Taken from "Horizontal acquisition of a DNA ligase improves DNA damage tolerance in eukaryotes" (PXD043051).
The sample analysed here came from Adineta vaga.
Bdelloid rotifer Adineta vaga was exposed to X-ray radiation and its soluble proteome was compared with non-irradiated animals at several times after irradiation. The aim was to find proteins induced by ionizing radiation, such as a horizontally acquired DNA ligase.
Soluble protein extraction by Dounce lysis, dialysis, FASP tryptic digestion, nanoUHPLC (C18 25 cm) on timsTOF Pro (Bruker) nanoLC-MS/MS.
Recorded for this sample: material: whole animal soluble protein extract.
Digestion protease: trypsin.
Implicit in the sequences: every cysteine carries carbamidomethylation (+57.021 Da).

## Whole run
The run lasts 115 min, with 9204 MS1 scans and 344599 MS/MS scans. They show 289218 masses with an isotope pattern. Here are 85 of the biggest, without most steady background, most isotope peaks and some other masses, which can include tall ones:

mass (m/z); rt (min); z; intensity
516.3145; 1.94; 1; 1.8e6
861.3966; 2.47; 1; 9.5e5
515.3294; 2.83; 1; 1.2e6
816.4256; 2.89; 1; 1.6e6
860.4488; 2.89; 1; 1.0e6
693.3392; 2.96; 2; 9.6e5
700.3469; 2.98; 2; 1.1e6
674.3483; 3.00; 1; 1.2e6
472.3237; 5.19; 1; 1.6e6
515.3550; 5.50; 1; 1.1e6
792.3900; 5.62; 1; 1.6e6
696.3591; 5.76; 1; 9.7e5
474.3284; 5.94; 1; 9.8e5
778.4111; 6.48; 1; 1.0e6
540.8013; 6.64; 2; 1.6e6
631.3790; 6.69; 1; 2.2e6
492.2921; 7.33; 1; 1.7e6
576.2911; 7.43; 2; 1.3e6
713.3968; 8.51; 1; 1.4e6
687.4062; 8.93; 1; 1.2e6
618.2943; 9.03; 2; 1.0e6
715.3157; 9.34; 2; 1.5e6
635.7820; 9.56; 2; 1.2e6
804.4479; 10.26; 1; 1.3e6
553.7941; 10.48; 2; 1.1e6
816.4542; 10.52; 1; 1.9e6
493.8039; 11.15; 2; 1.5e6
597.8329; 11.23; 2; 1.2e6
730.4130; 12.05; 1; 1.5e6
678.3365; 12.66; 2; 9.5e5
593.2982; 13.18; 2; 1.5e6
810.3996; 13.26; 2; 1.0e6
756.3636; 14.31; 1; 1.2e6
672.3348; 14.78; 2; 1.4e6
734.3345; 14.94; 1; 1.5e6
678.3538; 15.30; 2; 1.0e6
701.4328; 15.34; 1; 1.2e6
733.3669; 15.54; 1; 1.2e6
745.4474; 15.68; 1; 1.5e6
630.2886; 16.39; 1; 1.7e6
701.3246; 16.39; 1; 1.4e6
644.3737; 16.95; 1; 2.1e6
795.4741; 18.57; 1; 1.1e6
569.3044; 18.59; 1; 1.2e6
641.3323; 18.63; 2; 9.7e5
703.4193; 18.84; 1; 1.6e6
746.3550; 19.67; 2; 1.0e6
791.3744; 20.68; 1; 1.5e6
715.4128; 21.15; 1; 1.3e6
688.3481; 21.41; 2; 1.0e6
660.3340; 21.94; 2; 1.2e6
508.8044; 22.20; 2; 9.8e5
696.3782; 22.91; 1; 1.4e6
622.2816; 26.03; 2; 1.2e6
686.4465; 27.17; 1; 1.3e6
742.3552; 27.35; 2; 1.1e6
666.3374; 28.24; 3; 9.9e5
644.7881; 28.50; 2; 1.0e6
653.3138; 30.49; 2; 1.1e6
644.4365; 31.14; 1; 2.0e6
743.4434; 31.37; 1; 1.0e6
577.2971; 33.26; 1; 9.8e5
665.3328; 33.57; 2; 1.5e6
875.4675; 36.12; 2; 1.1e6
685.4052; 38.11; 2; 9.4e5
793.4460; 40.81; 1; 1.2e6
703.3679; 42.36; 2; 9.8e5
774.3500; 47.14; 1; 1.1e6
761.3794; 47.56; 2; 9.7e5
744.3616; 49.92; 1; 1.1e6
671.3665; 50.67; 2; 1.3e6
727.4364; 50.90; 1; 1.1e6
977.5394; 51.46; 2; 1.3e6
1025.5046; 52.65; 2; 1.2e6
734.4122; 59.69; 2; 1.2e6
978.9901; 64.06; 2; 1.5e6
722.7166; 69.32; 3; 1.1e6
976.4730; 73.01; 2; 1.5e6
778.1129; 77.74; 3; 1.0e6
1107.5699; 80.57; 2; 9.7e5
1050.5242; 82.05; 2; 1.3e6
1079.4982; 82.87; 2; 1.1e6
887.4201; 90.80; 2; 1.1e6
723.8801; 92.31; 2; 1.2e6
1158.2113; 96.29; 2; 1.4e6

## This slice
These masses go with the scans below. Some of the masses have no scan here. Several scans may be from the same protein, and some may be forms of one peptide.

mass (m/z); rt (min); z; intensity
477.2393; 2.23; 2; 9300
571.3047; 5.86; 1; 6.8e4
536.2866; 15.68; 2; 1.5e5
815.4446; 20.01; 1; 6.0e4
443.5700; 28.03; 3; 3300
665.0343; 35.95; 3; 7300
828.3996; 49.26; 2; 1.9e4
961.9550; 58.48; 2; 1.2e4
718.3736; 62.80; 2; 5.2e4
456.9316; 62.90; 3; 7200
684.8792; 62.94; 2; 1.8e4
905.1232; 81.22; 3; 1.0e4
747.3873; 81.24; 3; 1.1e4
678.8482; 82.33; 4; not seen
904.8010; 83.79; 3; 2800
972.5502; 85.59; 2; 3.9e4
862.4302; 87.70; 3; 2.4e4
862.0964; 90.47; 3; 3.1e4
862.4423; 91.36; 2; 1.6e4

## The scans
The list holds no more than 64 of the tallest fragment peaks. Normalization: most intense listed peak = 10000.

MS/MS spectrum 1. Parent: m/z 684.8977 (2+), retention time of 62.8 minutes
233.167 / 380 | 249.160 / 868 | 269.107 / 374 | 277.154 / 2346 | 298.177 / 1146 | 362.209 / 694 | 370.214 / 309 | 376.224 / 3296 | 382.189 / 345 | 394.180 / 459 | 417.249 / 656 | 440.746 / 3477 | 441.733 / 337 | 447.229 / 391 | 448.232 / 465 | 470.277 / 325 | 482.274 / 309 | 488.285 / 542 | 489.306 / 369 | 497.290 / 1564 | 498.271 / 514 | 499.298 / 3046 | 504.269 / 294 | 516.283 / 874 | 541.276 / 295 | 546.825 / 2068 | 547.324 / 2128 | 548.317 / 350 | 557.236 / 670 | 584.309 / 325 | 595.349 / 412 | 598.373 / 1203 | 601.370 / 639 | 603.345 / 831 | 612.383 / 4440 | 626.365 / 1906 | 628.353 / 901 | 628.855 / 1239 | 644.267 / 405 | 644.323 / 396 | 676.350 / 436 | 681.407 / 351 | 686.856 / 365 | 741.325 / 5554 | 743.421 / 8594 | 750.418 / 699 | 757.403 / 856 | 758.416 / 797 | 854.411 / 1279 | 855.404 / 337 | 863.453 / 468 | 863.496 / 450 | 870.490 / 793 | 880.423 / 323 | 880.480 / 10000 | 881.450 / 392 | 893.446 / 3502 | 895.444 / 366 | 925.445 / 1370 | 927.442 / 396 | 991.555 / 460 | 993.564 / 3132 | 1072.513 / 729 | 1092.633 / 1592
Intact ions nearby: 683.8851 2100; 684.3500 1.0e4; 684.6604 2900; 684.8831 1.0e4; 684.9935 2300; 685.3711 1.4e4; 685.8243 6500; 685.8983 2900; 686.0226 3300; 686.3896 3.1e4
What each peak is:
249.16	a2
269.11	internal HM
277.15	b2
298.18	y5-NH3++
376.22	b3
382.19	internal IHM
440.75	y7++
482.27	y4-NH3
489.31	b4
497.29	y8++
499.30	y4
546.83	y9++
547.32	y9++ iso1
595.35	y5-NH3
598.37	a5
612.38	y5
626.37	b5
628.35	y10++
628.86	y10++ iso1
743.42	y6
757.40	b6
863.45	y7-NH3
870.49	b7
880.48	y7
993.56	y8
1092.63	y9
Likeliest peptide: LYVIHMLPNLR (prob. 99%)

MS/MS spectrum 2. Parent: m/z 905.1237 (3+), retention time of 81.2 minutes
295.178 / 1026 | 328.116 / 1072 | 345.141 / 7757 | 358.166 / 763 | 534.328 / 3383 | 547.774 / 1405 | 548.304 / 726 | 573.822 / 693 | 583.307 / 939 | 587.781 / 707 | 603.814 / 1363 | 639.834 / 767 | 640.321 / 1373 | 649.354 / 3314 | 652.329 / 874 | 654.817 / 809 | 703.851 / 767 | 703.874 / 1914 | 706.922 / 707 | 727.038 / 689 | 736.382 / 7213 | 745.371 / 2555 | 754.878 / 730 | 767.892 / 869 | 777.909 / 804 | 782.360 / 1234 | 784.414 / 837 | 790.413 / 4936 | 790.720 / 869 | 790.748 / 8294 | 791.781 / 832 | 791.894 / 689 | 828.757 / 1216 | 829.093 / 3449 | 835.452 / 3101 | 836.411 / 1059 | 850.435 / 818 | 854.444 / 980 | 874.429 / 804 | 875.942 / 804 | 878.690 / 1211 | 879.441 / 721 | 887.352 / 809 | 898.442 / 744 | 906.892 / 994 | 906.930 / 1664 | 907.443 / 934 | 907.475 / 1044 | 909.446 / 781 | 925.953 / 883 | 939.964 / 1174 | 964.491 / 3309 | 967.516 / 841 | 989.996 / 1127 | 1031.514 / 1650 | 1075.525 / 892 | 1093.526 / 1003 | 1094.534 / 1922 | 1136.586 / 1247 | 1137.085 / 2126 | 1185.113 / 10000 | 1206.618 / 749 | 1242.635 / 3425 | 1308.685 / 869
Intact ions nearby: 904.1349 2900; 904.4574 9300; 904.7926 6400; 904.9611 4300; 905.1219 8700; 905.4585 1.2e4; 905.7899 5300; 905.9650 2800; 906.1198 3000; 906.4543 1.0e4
What each peak is:
328.12	b3-NH3
345.14	b3
534.33	y5
603.81	y11++
649.35	y6
652.33	b6
703.85	b12++
703.87	y13++
736.38	y7
745.37	b13-H2O++
790.41	y21+++
790.75	y21+++ iso1
828.76	y22+++
829.09	y22+++ iso1
835.45	y8
939.96	b16++
964.49	y9
1031.51	y18++
1075.53	y10-H2O
1093.53	y10
1136.59	y20++
1137.09	y20++ iso1
1185.11	y21++
1206.62	y11
1242.64	y22++
Likeliest peptide: TQDPPIEHELFVTLEEVSN(+0.98)GTTKK (prob. 98%)

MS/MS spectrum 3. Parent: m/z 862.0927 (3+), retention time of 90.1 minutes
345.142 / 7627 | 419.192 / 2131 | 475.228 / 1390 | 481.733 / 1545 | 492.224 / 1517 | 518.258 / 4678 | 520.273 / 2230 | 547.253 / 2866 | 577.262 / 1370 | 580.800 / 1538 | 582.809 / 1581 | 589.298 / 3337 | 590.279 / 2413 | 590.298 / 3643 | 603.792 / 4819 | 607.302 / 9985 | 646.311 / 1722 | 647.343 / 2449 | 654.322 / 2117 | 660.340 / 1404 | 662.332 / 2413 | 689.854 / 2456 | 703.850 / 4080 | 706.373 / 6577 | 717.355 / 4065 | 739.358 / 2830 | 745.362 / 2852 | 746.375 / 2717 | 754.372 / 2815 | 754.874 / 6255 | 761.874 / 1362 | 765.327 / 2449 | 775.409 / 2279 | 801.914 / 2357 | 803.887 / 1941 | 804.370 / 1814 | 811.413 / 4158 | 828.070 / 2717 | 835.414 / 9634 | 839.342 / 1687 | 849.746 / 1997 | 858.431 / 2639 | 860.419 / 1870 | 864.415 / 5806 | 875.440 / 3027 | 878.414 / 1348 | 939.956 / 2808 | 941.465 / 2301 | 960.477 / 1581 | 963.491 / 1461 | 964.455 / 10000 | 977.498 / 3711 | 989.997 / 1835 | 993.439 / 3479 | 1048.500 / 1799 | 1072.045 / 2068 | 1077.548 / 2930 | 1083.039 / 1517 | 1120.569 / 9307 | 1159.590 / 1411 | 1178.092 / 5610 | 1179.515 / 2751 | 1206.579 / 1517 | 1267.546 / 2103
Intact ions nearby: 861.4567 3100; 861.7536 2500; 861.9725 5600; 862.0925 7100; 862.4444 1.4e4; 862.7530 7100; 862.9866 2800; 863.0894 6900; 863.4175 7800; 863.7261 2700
Compared with scan 2, the neutral mass is about 129.09 Da lighter. Shared peaks include scan 2's b3, b12++ and b16++. Moved by the same mass: that scan's y6 to 520.27 (y5 here), y7 to 607.30 (y6 here), y8 to 706.37 (y7 here), y9 to 835.41 (y8 here), y11 to 1077.55 (y10 here).
What each peak is:
345.14	b3
520.27	y5
580.80	y11-H2O++
589.30	y6-H2O
590.28	y6-NH3
607.30	y6
654.32	b11++
703.85	b12++
706.37	y7
745.36	b13-H2O++
754.37	b13++
801.91	b14-H2O++
835.41	y8
875.44	b15++
939.96	b16++
964.46	y9
1072.05	y19++
1077.55	y10
1120.57	y20++
1178.09	y21++
Likeliest peptide: TQDPPIEHELFVTLEEVSNGTTK (prob. 99%)
Probably mixed in: AVSKDEFANMLISWDIDESSAEK (3+), giving y7 765.33, y8 878.41, y9 993.44, y10 1179.52, b11 1206.58

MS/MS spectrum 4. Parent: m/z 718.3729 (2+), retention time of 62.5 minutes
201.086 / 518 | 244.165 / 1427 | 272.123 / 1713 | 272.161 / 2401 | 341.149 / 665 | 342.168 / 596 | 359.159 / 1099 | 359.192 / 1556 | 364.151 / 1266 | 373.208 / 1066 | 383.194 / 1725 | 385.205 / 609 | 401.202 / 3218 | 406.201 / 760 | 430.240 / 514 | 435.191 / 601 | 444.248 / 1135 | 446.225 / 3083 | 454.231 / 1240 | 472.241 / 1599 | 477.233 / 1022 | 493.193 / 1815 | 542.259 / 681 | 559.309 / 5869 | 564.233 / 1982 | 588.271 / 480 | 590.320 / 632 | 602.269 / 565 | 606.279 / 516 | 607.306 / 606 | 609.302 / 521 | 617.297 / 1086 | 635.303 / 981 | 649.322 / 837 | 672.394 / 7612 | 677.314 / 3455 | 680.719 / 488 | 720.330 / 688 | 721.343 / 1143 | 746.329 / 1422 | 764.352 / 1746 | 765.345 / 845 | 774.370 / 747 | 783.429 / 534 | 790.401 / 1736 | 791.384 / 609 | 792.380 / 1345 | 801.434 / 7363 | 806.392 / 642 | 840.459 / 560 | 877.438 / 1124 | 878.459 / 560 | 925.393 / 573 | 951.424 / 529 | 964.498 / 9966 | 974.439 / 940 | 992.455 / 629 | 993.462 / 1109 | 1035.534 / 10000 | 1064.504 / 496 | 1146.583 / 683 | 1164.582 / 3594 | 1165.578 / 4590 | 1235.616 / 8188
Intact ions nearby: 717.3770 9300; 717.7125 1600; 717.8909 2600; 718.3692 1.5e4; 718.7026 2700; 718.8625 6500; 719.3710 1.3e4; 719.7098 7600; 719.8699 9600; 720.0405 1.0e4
What each peak is:
201.09	internal AE
244.17	y2
272.12	internal AEA
272.16	b3
342.17	y3-NH3
359.19	y3
364.15	internal EAY
373.21	a4
383.19	b4-H2O
401.20	b4
406.20	internal YEI
435.19	internal AEAY
444.25	a5
446.23	y4
454.23	b5-H2O
472.24	b5
477.23	internal AYEI
493.19	internal EAYE
559.31	y5
607.31	a6
609.30	y11-H2O++
617.30	b6-H2O
635.30	b6
672.39	y6
746.33	b7-H2O
764.35	b7
783.43	y7-H2O
801.43	y7
877.44	b8
964.50	y8
1035.53	y9
1164.58	y10
1165.58	y10 iso1
1235.62	y11
Likeliest peptide: SIAEAYEILSDPK (prob. 99%)

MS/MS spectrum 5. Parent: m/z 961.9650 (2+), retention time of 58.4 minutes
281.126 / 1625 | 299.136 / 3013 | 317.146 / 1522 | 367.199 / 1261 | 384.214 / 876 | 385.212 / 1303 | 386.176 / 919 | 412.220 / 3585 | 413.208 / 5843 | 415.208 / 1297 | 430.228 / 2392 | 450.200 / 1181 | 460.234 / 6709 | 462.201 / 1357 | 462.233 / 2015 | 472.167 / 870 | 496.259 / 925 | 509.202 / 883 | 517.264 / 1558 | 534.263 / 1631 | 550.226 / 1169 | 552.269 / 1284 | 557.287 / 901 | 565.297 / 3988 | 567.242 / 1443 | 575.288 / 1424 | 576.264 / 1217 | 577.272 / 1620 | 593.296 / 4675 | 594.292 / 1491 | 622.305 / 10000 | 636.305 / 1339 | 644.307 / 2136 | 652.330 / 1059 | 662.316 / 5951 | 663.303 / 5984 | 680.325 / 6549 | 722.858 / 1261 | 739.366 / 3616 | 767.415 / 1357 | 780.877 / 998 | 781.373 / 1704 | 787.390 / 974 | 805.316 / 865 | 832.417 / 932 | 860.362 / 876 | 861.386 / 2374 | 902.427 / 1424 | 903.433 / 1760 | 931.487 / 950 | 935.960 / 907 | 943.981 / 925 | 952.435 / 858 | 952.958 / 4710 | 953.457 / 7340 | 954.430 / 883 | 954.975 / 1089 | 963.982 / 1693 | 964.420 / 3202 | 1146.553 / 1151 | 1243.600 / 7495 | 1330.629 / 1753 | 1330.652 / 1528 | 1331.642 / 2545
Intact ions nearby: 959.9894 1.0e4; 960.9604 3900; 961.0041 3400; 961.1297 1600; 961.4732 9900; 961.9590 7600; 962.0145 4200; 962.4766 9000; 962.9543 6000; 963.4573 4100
What each peak is:
299.14	b3-H2O
317.15	b3
367.20	y3
412.22	b4-H2O
413.21	b4-NH3
430.23	b4
565.30	y5
575.29	b5-H2O
576.26	b5-NH3
593.30	b5
622.31	y11++
652.33	y6
662.32	b6-H2O
663.30	b6-NH3
680.33	b6
739.37	y7
902.43	y8
952.96	precursor-H2O++
953.46	precursor-NH3++
1146.55	y10
1243.60	y11
1330.63	y12
1331.64	y12 iso1
Likeliest peptide: QTSIYSPPFYSSPTGYK (prob. 99%)

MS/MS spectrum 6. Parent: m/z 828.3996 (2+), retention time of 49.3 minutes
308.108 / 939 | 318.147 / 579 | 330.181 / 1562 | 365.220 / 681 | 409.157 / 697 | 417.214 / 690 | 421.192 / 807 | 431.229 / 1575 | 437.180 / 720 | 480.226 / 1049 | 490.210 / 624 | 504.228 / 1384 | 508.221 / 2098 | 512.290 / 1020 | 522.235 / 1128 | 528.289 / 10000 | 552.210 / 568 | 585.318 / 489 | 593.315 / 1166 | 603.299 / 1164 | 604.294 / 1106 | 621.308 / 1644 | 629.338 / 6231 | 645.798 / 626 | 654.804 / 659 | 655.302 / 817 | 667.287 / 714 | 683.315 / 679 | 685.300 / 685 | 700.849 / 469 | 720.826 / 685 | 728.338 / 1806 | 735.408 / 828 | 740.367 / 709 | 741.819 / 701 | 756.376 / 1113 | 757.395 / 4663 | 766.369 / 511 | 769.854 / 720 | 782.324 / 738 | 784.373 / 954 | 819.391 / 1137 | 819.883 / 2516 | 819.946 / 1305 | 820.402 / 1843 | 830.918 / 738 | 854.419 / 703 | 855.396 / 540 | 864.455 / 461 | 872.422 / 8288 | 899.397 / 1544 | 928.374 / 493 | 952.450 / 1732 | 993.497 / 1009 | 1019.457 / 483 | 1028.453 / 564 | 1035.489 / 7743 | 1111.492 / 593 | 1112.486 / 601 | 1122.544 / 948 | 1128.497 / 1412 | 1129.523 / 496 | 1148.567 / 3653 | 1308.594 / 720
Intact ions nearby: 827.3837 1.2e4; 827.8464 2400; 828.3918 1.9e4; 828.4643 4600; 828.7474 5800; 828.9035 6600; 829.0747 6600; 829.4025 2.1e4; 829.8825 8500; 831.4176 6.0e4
What each peak is:
308.11	internal FC
330.18	b3-H2O
409.16	internal TFC
421.19	internal FCL
480.23	a4
490.21	b4-H2O
508.22	b4
522.24	internal TFCL
528.29	y4
552.21	internal CLYD
593.32	a5
603.30	b5-H2O
621.31	b5
629.34	y5
645.80	y10-H2O++
654.80	y10++
655.30	y10++ iso1
728.34	y11++
740.37	y6-NH3
756.38	a6
757.40	y6
769.85	y12-H2O++
784.37	b6
819.39	precursor-H2O++
819.88	precursor-NH3++
854.42	y7-H2O
855.40	y7-NH3
872.42	y7
899.40	b7
1035.49	y8
1128.50	b9
1148.57	y9
1308.59	y10
Likeliest peptide: VTFCLYDQTPQQR (prob. 99%)

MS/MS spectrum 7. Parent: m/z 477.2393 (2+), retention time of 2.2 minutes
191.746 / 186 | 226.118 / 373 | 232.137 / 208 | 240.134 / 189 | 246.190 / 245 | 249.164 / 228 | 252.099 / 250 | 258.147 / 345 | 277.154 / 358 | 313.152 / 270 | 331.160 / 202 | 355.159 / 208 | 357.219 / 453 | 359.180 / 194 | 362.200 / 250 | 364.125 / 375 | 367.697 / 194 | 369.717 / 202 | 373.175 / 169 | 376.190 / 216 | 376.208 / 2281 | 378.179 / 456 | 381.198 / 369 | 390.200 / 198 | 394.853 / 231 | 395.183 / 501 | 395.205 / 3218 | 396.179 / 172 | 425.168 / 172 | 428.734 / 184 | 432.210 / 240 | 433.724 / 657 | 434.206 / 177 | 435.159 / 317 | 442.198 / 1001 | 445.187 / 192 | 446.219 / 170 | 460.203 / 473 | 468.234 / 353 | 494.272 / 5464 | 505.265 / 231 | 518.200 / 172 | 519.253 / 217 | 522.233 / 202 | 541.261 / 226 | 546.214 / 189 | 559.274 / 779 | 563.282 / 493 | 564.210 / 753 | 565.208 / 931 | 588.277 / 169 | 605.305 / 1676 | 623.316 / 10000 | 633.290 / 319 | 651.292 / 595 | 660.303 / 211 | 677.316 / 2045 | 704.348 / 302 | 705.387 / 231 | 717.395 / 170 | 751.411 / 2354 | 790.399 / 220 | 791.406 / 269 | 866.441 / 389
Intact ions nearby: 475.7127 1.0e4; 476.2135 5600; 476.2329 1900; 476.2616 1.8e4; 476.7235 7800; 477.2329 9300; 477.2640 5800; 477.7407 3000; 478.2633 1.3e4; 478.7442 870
What each peak is:
232.14	y2
240.13	internal KE-H2O
258.15	internal KE
313.15	b3-H2O
331.16	b3
367.70	y6-NH3++
373.18	internal DKE
376.21	y6++
378.18	y3-NH3
395.21	y3
432.21	a4
433.72	y7++
442.20	b4-H2O
460.20	b4
468.23	precursor-H2O++
494.27	y4
541.26	b5-H2O
559.27	b5
605.31	y5-H2O
623.32	y5
751.41	y6
866.44	y7
Likeliest peptide: SDKEVYGR (prob. 99%)

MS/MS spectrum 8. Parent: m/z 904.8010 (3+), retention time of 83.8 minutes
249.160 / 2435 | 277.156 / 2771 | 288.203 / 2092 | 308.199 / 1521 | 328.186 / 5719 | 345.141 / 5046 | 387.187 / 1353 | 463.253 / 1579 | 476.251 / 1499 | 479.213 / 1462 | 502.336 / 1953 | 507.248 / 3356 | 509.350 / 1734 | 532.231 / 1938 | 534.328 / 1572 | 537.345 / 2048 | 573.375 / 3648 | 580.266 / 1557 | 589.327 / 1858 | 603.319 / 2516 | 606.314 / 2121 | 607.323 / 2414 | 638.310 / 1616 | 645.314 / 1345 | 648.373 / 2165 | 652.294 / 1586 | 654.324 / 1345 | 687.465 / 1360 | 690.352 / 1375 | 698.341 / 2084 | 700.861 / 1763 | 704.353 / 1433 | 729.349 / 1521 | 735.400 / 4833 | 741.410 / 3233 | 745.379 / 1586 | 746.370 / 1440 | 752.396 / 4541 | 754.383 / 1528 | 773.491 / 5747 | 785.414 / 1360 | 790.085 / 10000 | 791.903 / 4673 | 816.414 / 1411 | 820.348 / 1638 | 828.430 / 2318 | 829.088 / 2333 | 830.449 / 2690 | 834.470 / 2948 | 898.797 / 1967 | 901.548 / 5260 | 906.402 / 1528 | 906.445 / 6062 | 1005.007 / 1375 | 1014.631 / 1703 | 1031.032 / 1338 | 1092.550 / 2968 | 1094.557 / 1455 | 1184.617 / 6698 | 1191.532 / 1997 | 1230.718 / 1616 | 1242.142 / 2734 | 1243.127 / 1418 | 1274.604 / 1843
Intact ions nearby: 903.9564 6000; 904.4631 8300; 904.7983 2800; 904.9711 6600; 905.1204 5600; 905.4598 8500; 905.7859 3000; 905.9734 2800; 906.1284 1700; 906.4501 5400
Against scan 2, the neutral mass is about 0.97 Da lighter. Recurring here: that scan's b3 and y5. Moved by the same mass, divided by the ion's charge: that scan's y6 to 648.37, y7 to 735.40, y8 to 834.47, y10 to 1092.55, y11++ to 603.32.
What each peak is:
308.20	internal PPI
345.14	b3
534.33	y5
603.32	y11++
645.31	b11-H2O++
648.37	y6
654.32	b11++
735.40	y7
745.38	b13-H2O++
754.38	b13++
790.09	y21+++
828.43	y22+++
834.47	y8
898.80	precursor-H2O+++
1031.03	y18++
1092.55	y10
1184.62	y21++
1242.14	y22++
Likeliest peptide: TQDPPIEHELFVTLEEVSNGTTKK (prob. 90%)

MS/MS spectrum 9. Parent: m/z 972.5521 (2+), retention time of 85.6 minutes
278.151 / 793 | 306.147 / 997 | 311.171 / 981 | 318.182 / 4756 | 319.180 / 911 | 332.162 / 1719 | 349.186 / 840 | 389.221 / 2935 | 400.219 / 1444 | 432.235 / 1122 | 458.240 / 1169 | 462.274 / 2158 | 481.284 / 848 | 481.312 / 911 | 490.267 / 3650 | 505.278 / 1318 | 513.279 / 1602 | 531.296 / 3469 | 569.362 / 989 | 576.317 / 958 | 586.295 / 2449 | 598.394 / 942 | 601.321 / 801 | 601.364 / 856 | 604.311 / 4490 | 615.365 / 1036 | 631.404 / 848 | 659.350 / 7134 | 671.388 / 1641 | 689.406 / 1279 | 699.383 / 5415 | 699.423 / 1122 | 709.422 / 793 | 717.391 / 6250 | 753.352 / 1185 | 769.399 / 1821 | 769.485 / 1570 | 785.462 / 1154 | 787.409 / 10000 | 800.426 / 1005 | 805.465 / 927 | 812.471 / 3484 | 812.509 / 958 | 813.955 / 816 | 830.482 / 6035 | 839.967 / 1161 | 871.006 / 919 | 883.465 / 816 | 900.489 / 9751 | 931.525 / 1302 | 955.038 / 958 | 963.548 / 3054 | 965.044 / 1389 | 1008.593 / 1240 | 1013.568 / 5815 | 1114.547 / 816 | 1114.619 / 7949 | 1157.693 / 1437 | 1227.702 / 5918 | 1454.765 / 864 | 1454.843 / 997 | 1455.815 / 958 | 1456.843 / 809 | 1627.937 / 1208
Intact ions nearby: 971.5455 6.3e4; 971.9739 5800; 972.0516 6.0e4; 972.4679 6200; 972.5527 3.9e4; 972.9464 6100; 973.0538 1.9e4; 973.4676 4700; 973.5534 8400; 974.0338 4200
What each peak is:
318.18	b3
389.22	b4
462.27	a5
490.27	b5
513.28	y4-H2O
531.30	y4
576.32	a7
586.30	b7-H2O
604.31	b7
659.35	y5
699.38	b8-H2O
699.42	y12++
717.39	b8
787.41	y6
812.47	b9-H2O
813.96	y15++
830.48	b9
883.47	y7-NH3
900.49	y7
931.53	b10
963.55	precursor-H2O++
1013.57	y8
1114.62	y9
1157.69	b12
1227.70	y10
1454.84	y13
Likeliest peptide: GFIATGGLLTLLQQQQQK (prob. 99%)

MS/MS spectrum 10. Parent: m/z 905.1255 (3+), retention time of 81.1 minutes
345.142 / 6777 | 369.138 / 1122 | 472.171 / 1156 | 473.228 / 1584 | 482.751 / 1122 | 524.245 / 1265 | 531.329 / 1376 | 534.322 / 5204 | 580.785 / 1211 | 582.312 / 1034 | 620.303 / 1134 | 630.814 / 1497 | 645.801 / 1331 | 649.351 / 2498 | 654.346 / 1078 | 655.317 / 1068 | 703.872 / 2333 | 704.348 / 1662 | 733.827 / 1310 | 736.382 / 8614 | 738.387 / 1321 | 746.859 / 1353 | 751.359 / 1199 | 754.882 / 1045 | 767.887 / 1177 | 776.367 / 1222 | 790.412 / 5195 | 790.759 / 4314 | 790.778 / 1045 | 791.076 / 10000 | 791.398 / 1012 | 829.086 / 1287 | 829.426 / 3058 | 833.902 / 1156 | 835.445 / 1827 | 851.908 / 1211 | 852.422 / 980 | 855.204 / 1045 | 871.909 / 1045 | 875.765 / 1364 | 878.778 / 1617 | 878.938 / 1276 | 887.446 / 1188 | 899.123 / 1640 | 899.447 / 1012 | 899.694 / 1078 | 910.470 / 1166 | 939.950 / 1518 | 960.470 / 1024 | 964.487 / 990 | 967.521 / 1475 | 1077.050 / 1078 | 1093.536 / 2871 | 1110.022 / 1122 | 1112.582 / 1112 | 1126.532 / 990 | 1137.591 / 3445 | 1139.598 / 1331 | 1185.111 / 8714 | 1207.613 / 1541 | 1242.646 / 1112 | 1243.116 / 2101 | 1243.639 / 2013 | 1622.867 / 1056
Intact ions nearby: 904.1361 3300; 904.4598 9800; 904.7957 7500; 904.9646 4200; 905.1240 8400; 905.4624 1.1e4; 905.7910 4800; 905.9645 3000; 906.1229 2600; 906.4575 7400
Same precursor as scan 2 and at about the same time. Recurring here: scan 2's y7, y8, y9, y10, y13++, y21++, y21+++ and y22++.
What each peak is:
345.14	b3
482.75	y9++
524.25	b9++
534.32	y5
580.79	b10++
645.80	b11-NH3++
649.35	y6
654.35	y12++
703.87	y13++
736.38	y7
790.41	y21+++
835.45	y8
899.12	precursor-H2O+++
899.45	precursor-NH3+++
939.95	b16++
964.49	y9
1093.54	y10
1110.02	b20-H2O++
1185.11	y21++
1242.65	y22++
Likeliest peptide: TQDPPIEHELFVTLEEVSN(+0.98)GTTKK (prob. 98%)

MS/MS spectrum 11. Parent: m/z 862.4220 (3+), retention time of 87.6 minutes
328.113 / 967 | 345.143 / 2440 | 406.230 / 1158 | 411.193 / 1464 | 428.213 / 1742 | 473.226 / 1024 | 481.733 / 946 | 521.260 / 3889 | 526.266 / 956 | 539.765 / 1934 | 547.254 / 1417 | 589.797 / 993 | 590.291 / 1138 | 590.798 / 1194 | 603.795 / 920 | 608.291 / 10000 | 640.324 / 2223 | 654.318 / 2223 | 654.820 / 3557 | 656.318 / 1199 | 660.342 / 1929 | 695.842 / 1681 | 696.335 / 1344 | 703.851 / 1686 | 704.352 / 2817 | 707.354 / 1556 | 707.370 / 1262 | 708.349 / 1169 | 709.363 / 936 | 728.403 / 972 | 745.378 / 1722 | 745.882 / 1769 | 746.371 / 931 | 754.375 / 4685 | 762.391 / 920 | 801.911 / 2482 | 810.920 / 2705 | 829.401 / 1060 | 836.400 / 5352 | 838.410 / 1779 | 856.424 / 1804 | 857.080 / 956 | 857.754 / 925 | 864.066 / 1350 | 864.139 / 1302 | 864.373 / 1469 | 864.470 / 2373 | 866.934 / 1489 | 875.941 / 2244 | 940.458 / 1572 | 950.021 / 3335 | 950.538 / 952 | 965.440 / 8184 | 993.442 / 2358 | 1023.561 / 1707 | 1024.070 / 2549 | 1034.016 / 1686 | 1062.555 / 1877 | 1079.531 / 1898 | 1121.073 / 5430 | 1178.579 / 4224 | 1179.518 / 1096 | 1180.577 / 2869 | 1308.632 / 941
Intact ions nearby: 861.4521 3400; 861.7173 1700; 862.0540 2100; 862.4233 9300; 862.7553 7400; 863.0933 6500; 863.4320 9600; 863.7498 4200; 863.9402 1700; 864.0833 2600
Compared with scan 3, the neutral mass is about 0.99 Da heavier. Shared peaks include that scan's b3, b11++, b12++ and b13++. Moved by the same mass: scan 3's y5 to 521.26, y6 to 608.29, y7 to 707.35, y8 to 836.40, y9 to 965.44.
What each peak is:
328.11	b3-NH3
345.14	b3
406.23	y4
473.23	internal TLEE
521.26	y5
539.77	y10++
590.29	y11++
590.80	y11++ iso1
608.29	y6
654.32	b11++
654.82	b11++ iso1
703.85	b12++
704.35	y13-H2O++
707.35	y7
745.38	b13-H2O++
745.88	b13-H2O++ iso1
754.38	b13++
801.91	b14-H2O++
810.92	b14++
836.40	y8
856.42	precursor-H2O+++
866.93	b15-NH3++
965.44	y9
1121.07	y20++
1178.58	y21++
Likeliest peptide: TQDPPIEHELFVTLEEVSN(+0.98)GTTK (prob. 95%)

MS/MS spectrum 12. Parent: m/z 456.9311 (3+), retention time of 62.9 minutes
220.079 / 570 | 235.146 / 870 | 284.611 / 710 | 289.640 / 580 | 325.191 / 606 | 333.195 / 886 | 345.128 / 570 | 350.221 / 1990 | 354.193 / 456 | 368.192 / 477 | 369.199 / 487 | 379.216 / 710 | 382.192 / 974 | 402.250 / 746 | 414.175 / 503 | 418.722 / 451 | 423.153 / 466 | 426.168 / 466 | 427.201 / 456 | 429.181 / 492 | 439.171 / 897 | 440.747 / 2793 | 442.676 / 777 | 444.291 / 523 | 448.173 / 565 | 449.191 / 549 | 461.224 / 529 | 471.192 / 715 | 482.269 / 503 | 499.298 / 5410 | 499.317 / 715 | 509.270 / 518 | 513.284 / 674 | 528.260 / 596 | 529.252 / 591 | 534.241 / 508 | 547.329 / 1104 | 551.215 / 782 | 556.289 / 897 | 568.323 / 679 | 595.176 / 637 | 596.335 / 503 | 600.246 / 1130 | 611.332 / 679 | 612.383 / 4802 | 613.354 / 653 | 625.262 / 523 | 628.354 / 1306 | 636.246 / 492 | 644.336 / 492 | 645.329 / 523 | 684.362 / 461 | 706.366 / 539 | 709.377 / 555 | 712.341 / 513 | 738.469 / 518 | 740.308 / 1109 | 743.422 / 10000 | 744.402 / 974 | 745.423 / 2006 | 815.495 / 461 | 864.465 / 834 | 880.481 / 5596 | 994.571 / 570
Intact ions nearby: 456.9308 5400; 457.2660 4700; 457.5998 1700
The same neutral mass as scan 1, at another charge and at about the same time. Shared peaks include that scan's y4, y5, y6, y7, y7++ and y10++.
What each peak is:
350.22	internal VIH
382.19	internal IHM
402.25	y3
440.75	y7++
482.27	y4-NH3
499.30	y4
513.28	internal YVIH
612.38	y5
628.35	y10++
743.42	y6
880.48	y7
Likeliest peptide: LYVIHMLPNLR (prob. 99%)

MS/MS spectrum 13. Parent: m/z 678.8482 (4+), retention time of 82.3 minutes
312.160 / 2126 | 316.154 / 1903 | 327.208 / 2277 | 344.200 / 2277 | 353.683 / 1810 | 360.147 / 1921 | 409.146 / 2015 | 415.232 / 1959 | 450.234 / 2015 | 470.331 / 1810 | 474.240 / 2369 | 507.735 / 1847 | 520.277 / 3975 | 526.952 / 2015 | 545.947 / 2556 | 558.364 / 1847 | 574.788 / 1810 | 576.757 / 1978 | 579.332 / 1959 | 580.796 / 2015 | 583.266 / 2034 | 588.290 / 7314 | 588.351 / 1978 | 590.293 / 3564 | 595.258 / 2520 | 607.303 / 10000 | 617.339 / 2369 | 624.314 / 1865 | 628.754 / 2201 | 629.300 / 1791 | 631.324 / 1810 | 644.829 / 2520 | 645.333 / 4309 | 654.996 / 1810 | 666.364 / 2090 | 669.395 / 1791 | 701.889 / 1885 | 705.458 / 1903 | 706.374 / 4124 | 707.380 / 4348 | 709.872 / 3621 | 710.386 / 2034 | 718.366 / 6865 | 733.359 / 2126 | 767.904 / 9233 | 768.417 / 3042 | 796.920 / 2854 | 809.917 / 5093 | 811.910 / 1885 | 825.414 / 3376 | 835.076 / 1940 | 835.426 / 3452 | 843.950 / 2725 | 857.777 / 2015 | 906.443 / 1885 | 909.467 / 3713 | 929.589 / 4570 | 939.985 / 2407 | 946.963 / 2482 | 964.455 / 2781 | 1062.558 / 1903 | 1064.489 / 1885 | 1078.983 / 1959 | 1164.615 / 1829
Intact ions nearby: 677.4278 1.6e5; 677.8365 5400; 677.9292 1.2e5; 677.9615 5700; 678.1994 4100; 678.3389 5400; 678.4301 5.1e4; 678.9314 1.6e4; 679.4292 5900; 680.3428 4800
Against scan 3, the neutral mass is about 128.11 Da heavier. Shared peaks include that scan's y5, y6, y7, y8 and y9. Moved by the same mass, divided by the ion's charge: that scan's b11++ to 718.37 (b12++ here), b12++ to 767.90 (b13++ here).
What each peak is:
520.28	y5
545.95	b14+++
580.80	y11-H2O++
588.29	b10++
607.30	y6
644.83	b11++
706.37	y7
718.37	b12++
767.90	b13++
809.92	b14-NH3++
825.41	y15-NH3++
835.43	y8
909.47	b8
964.46	y9
Likeliest peptide: KTQDPPIEHELFVTLEEVSNGTTK (prob. 90%)

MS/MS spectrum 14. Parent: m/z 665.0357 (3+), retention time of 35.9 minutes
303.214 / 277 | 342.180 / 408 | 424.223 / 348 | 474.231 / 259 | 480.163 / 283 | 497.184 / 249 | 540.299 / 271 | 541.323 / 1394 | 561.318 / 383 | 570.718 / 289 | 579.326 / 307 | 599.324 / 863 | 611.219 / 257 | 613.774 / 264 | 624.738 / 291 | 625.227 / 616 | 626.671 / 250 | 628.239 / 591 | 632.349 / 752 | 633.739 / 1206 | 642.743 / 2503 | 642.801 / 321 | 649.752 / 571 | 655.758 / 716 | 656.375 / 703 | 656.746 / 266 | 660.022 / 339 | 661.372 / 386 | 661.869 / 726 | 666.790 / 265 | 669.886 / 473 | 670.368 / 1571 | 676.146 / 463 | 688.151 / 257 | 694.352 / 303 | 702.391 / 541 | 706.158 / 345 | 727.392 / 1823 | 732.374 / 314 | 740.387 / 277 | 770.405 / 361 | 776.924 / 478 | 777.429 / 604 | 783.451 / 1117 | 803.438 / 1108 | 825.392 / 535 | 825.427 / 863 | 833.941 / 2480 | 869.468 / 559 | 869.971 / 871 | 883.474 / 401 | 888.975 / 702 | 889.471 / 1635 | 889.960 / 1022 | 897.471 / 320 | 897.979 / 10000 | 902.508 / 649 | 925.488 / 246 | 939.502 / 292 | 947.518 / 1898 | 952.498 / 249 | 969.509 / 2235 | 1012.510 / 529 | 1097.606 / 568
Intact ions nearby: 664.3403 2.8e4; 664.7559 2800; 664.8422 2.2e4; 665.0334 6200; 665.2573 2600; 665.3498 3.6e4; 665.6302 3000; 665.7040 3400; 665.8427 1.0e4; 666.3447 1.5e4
What each peak is: nothing assigned
Likeliest peptide: unknown

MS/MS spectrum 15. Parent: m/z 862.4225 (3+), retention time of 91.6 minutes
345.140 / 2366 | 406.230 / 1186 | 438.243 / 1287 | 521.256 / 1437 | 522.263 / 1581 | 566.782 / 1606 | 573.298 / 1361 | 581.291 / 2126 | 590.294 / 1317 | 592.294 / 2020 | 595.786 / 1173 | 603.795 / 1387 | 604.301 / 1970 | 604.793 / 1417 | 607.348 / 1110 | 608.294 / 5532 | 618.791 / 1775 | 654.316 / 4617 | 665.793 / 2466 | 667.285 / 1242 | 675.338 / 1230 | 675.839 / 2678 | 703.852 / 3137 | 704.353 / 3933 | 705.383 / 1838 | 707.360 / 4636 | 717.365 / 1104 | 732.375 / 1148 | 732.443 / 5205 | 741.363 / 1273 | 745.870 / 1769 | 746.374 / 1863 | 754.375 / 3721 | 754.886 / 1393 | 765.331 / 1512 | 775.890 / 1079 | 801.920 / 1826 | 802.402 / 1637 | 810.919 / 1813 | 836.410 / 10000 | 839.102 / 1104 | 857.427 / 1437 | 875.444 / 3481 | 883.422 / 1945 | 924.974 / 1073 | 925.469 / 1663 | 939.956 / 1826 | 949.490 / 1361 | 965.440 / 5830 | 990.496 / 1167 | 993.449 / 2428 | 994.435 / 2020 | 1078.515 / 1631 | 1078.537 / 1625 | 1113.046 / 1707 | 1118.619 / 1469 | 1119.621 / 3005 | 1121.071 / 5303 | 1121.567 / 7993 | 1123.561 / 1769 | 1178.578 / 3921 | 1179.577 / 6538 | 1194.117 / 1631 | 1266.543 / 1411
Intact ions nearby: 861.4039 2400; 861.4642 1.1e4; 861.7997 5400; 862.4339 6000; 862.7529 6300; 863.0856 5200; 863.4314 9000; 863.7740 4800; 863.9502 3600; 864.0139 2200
The same precursor as scan 11, but 4 min later. The peaks in common include scan 11's y5, y6, y7, y8, y9, y11++, y20++ and y21++.
What each peak is:
345.14	b3
406.23	y4
521.26	y5
581.29	y11-H2O++
590.29	y11++
608.29	y6
654.32	b11++
703.85	b12++
704.35	y13-H2O++
707.36	y7
745.87	b13-NH3++
746.37	b13-NH3++ iso1
754.38	b13++
801.92	b14-H2O++
802.40	b14-NH3++
810.92	b14++
836.41	y8
875.44	b15++
939.96	b16++
965.44	y9
1078.54	y10
1121.07	y20++
1121.57	y20++ iso1
1178.58	y21++
1179.58	y11
Likeliest peptide: TQDPPIEHELFVTLEEVSN(+0.98)GTTK (prob. 98%)

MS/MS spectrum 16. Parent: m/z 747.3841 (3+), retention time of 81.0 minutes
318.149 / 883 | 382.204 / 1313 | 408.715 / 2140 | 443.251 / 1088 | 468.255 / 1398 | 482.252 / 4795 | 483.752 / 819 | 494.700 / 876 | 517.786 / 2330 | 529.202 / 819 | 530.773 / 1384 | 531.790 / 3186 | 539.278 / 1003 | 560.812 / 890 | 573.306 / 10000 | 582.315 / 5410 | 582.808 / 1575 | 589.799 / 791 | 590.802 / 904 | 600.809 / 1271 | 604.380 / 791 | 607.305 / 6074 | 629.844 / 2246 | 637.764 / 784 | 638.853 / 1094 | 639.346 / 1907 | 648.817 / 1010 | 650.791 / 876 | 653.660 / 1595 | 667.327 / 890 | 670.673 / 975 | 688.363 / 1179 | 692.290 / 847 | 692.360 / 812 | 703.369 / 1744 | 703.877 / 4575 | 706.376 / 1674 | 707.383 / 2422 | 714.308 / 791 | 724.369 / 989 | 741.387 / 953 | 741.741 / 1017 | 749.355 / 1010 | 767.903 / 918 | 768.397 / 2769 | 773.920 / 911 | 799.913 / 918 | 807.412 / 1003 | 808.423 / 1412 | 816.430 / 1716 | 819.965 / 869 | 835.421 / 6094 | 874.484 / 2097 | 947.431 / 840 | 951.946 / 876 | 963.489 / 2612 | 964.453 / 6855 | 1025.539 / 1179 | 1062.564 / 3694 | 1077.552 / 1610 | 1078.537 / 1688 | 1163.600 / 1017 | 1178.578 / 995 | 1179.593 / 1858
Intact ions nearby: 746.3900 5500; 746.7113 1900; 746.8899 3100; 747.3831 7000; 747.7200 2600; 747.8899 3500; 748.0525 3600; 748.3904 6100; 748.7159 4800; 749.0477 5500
Against scan 3, the neutral mass is about 344.13 Da lighter. Recurring here: scan 3's y6, y7, y8, y9 and y10. Moved by the same mass, divided by the ion's charge: that scan's b11++ to 482.25 (b8++ here), b12++ to 531.79 (b9++ here), b13++ to 582.32 (b10++ here), b15++ to 703.37 (b12++ here), b16++ to 767.90 (b13++ here).
What each peak is:
408.72	b7++
443.25	internal VTLE
482.25	b8++
531.79	b9++
539.28	y10++
573.31	b10-H2O++
582.32	b10++
589.80	y11++
607.31	y6
629.84	b11-H2O++
638.85	b11++
688.36	y7-H2O
703.37	b12++
706.38	y7
741.39	precursor-H2O+++
767.90	b13++
808.42	b14-H2O++
816.43	b7
835.42	y8
947.43	y9-NH3
963.49	b8
964.45	y9
1062.56	b9
1077.55	y10
1163.60	b10
1178.58	y11
Likeliest peptide: PPIEHELFVTLEEVSNGTTK (prob. 90%)

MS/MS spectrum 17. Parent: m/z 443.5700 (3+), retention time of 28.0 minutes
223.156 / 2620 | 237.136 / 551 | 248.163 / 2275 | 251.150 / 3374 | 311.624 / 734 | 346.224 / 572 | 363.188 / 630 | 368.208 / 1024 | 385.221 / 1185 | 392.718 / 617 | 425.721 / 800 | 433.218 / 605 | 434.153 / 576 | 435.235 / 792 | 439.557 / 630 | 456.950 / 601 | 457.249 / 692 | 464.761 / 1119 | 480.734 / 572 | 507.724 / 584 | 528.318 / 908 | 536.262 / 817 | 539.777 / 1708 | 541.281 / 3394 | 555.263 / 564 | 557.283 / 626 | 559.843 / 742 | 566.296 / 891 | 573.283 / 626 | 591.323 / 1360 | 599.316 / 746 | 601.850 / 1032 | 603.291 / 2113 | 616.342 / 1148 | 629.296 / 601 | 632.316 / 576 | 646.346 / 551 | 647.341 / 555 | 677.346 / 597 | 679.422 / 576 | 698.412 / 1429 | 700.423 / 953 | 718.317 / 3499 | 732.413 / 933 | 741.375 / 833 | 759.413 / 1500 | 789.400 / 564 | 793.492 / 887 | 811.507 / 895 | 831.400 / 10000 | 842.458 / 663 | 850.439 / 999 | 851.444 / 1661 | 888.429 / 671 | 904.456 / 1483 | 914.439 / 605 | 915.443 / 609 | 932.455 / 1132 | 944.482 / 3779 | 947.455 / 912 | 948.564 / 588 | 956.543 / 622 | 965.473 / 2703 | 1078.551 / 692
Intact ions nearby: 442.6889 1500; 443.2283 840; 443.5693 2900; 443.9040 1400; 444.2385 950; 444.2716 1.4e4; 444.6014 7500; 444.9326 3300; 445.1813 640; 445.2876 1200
What each peak is:
223.16	a2
248.16	y2
251.15	b2
346.22	b3-H2O
363.19	y3
425.72	y7++
435.24	b7++
539.78	y9++
541.28	b9++
566.30	b5
599.32	y5-NH3
616.34	y5
850.44	y7
851.44	b7-H2O
947.46	y8-H2O
965.47	y8
1078.55	y9
Likeliest peptide: HIIDSFRPDTK (prob. 99%)

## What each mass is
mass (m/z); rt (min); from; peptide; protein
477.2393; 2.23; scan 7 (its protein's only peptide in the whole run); SDKEVYGR; RRM domain-containing protein (A0A816CI56) (rests on one peptide)
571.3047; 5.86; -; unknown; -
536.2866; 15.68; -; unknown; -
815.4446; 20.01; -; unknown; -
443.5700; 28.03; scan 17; HIIDSFRPDTK; a variant or close relative of MATH domain-containing protein (A0A815NTX9)
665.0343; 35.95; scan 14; unknown; -
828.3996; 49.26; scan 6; VTFCLYDQTPQQR; MATH domain-containing protein (A0A815NTX9)
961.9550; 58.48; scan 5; QTSIYSPPFYSSPTGYK; MATH domain-containing protein (A0A815NTX9)
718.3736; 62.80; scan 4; SIAEAYEILSDPK; J domain-containing protein (A0A814NJL6)
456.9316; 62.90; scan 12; LYVIHMLPNLR; U2A'/phosphoprotein 32 family A C-terminal domain-containing protein (A0A818I6X3)
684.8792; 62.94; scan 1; LYVIHMLPNLR; U2A'/phosphoprotein 32 family A C-terminal domain-containing protein (A0A818I6X3)
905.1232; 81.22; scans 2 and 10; TQDPPIEHELFVTLEEVSN(+0.98)GTTKK; J domain-containing protein (A0A814NJL6)
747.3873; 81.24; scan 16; PPIEHELFVTLEEVSNGTTK; J domain-containing protein (A0A814NJL6)
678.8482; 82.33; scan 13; KTQDPPIEHELFVTLEEVSNGTTK; J domain-containing protein (A0A814NJL6)
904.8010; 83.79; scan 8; TQDPPIEHELFVTLEEVSNGTTKK; J domain-containing protein (A0A814NJL6)
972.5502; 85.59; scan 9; GFIATGGLLTLLQQQQQK; U2A'/phosphoprotein 32 family A C-terminal domain-containing protein (A0A818I6X3)
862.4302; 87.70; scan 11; TQDPPIEHELFVTLEEVSN(+0.98)GTTK; J domain-containing protein (A0A814NJL6)
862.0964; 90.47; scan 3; TQDPPIEHELFVTLEEVSNGTTK; J domain-containing protein (A0A814NJL6)
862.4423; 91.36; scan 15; TQDPPIEHELFVTLEEVSN(+0.98)GTTK; J domain-containing protein (A0A814NJL6)

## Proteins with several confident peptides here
- Scans 1, 9 and 12: 2 peptides of U2A'/phosphoprotein 32 family A C-terminal domain-containing protein (OKA104_LOCUS2458, A0A818I6X3, Adineta steineri). These scans cover residues 133-143 and 943-960 of its 988 residues.
- Scans 2, 3, 4, 8, 10, 11, 13, 15 and 16: 5 peptides of J domain-containing protein (XAT740_LOCUS17942, A0A814NJL6, Adineta ricciae). These scans cover residues 47-59 and 153-177 of its 336 residues.
- Scans 5, 6 and 17: 3 peptides of MATH domain-containing protein (JYZ213_LOCUS39889, A0A815NTX9, Adineta steineri) or of its close relatives.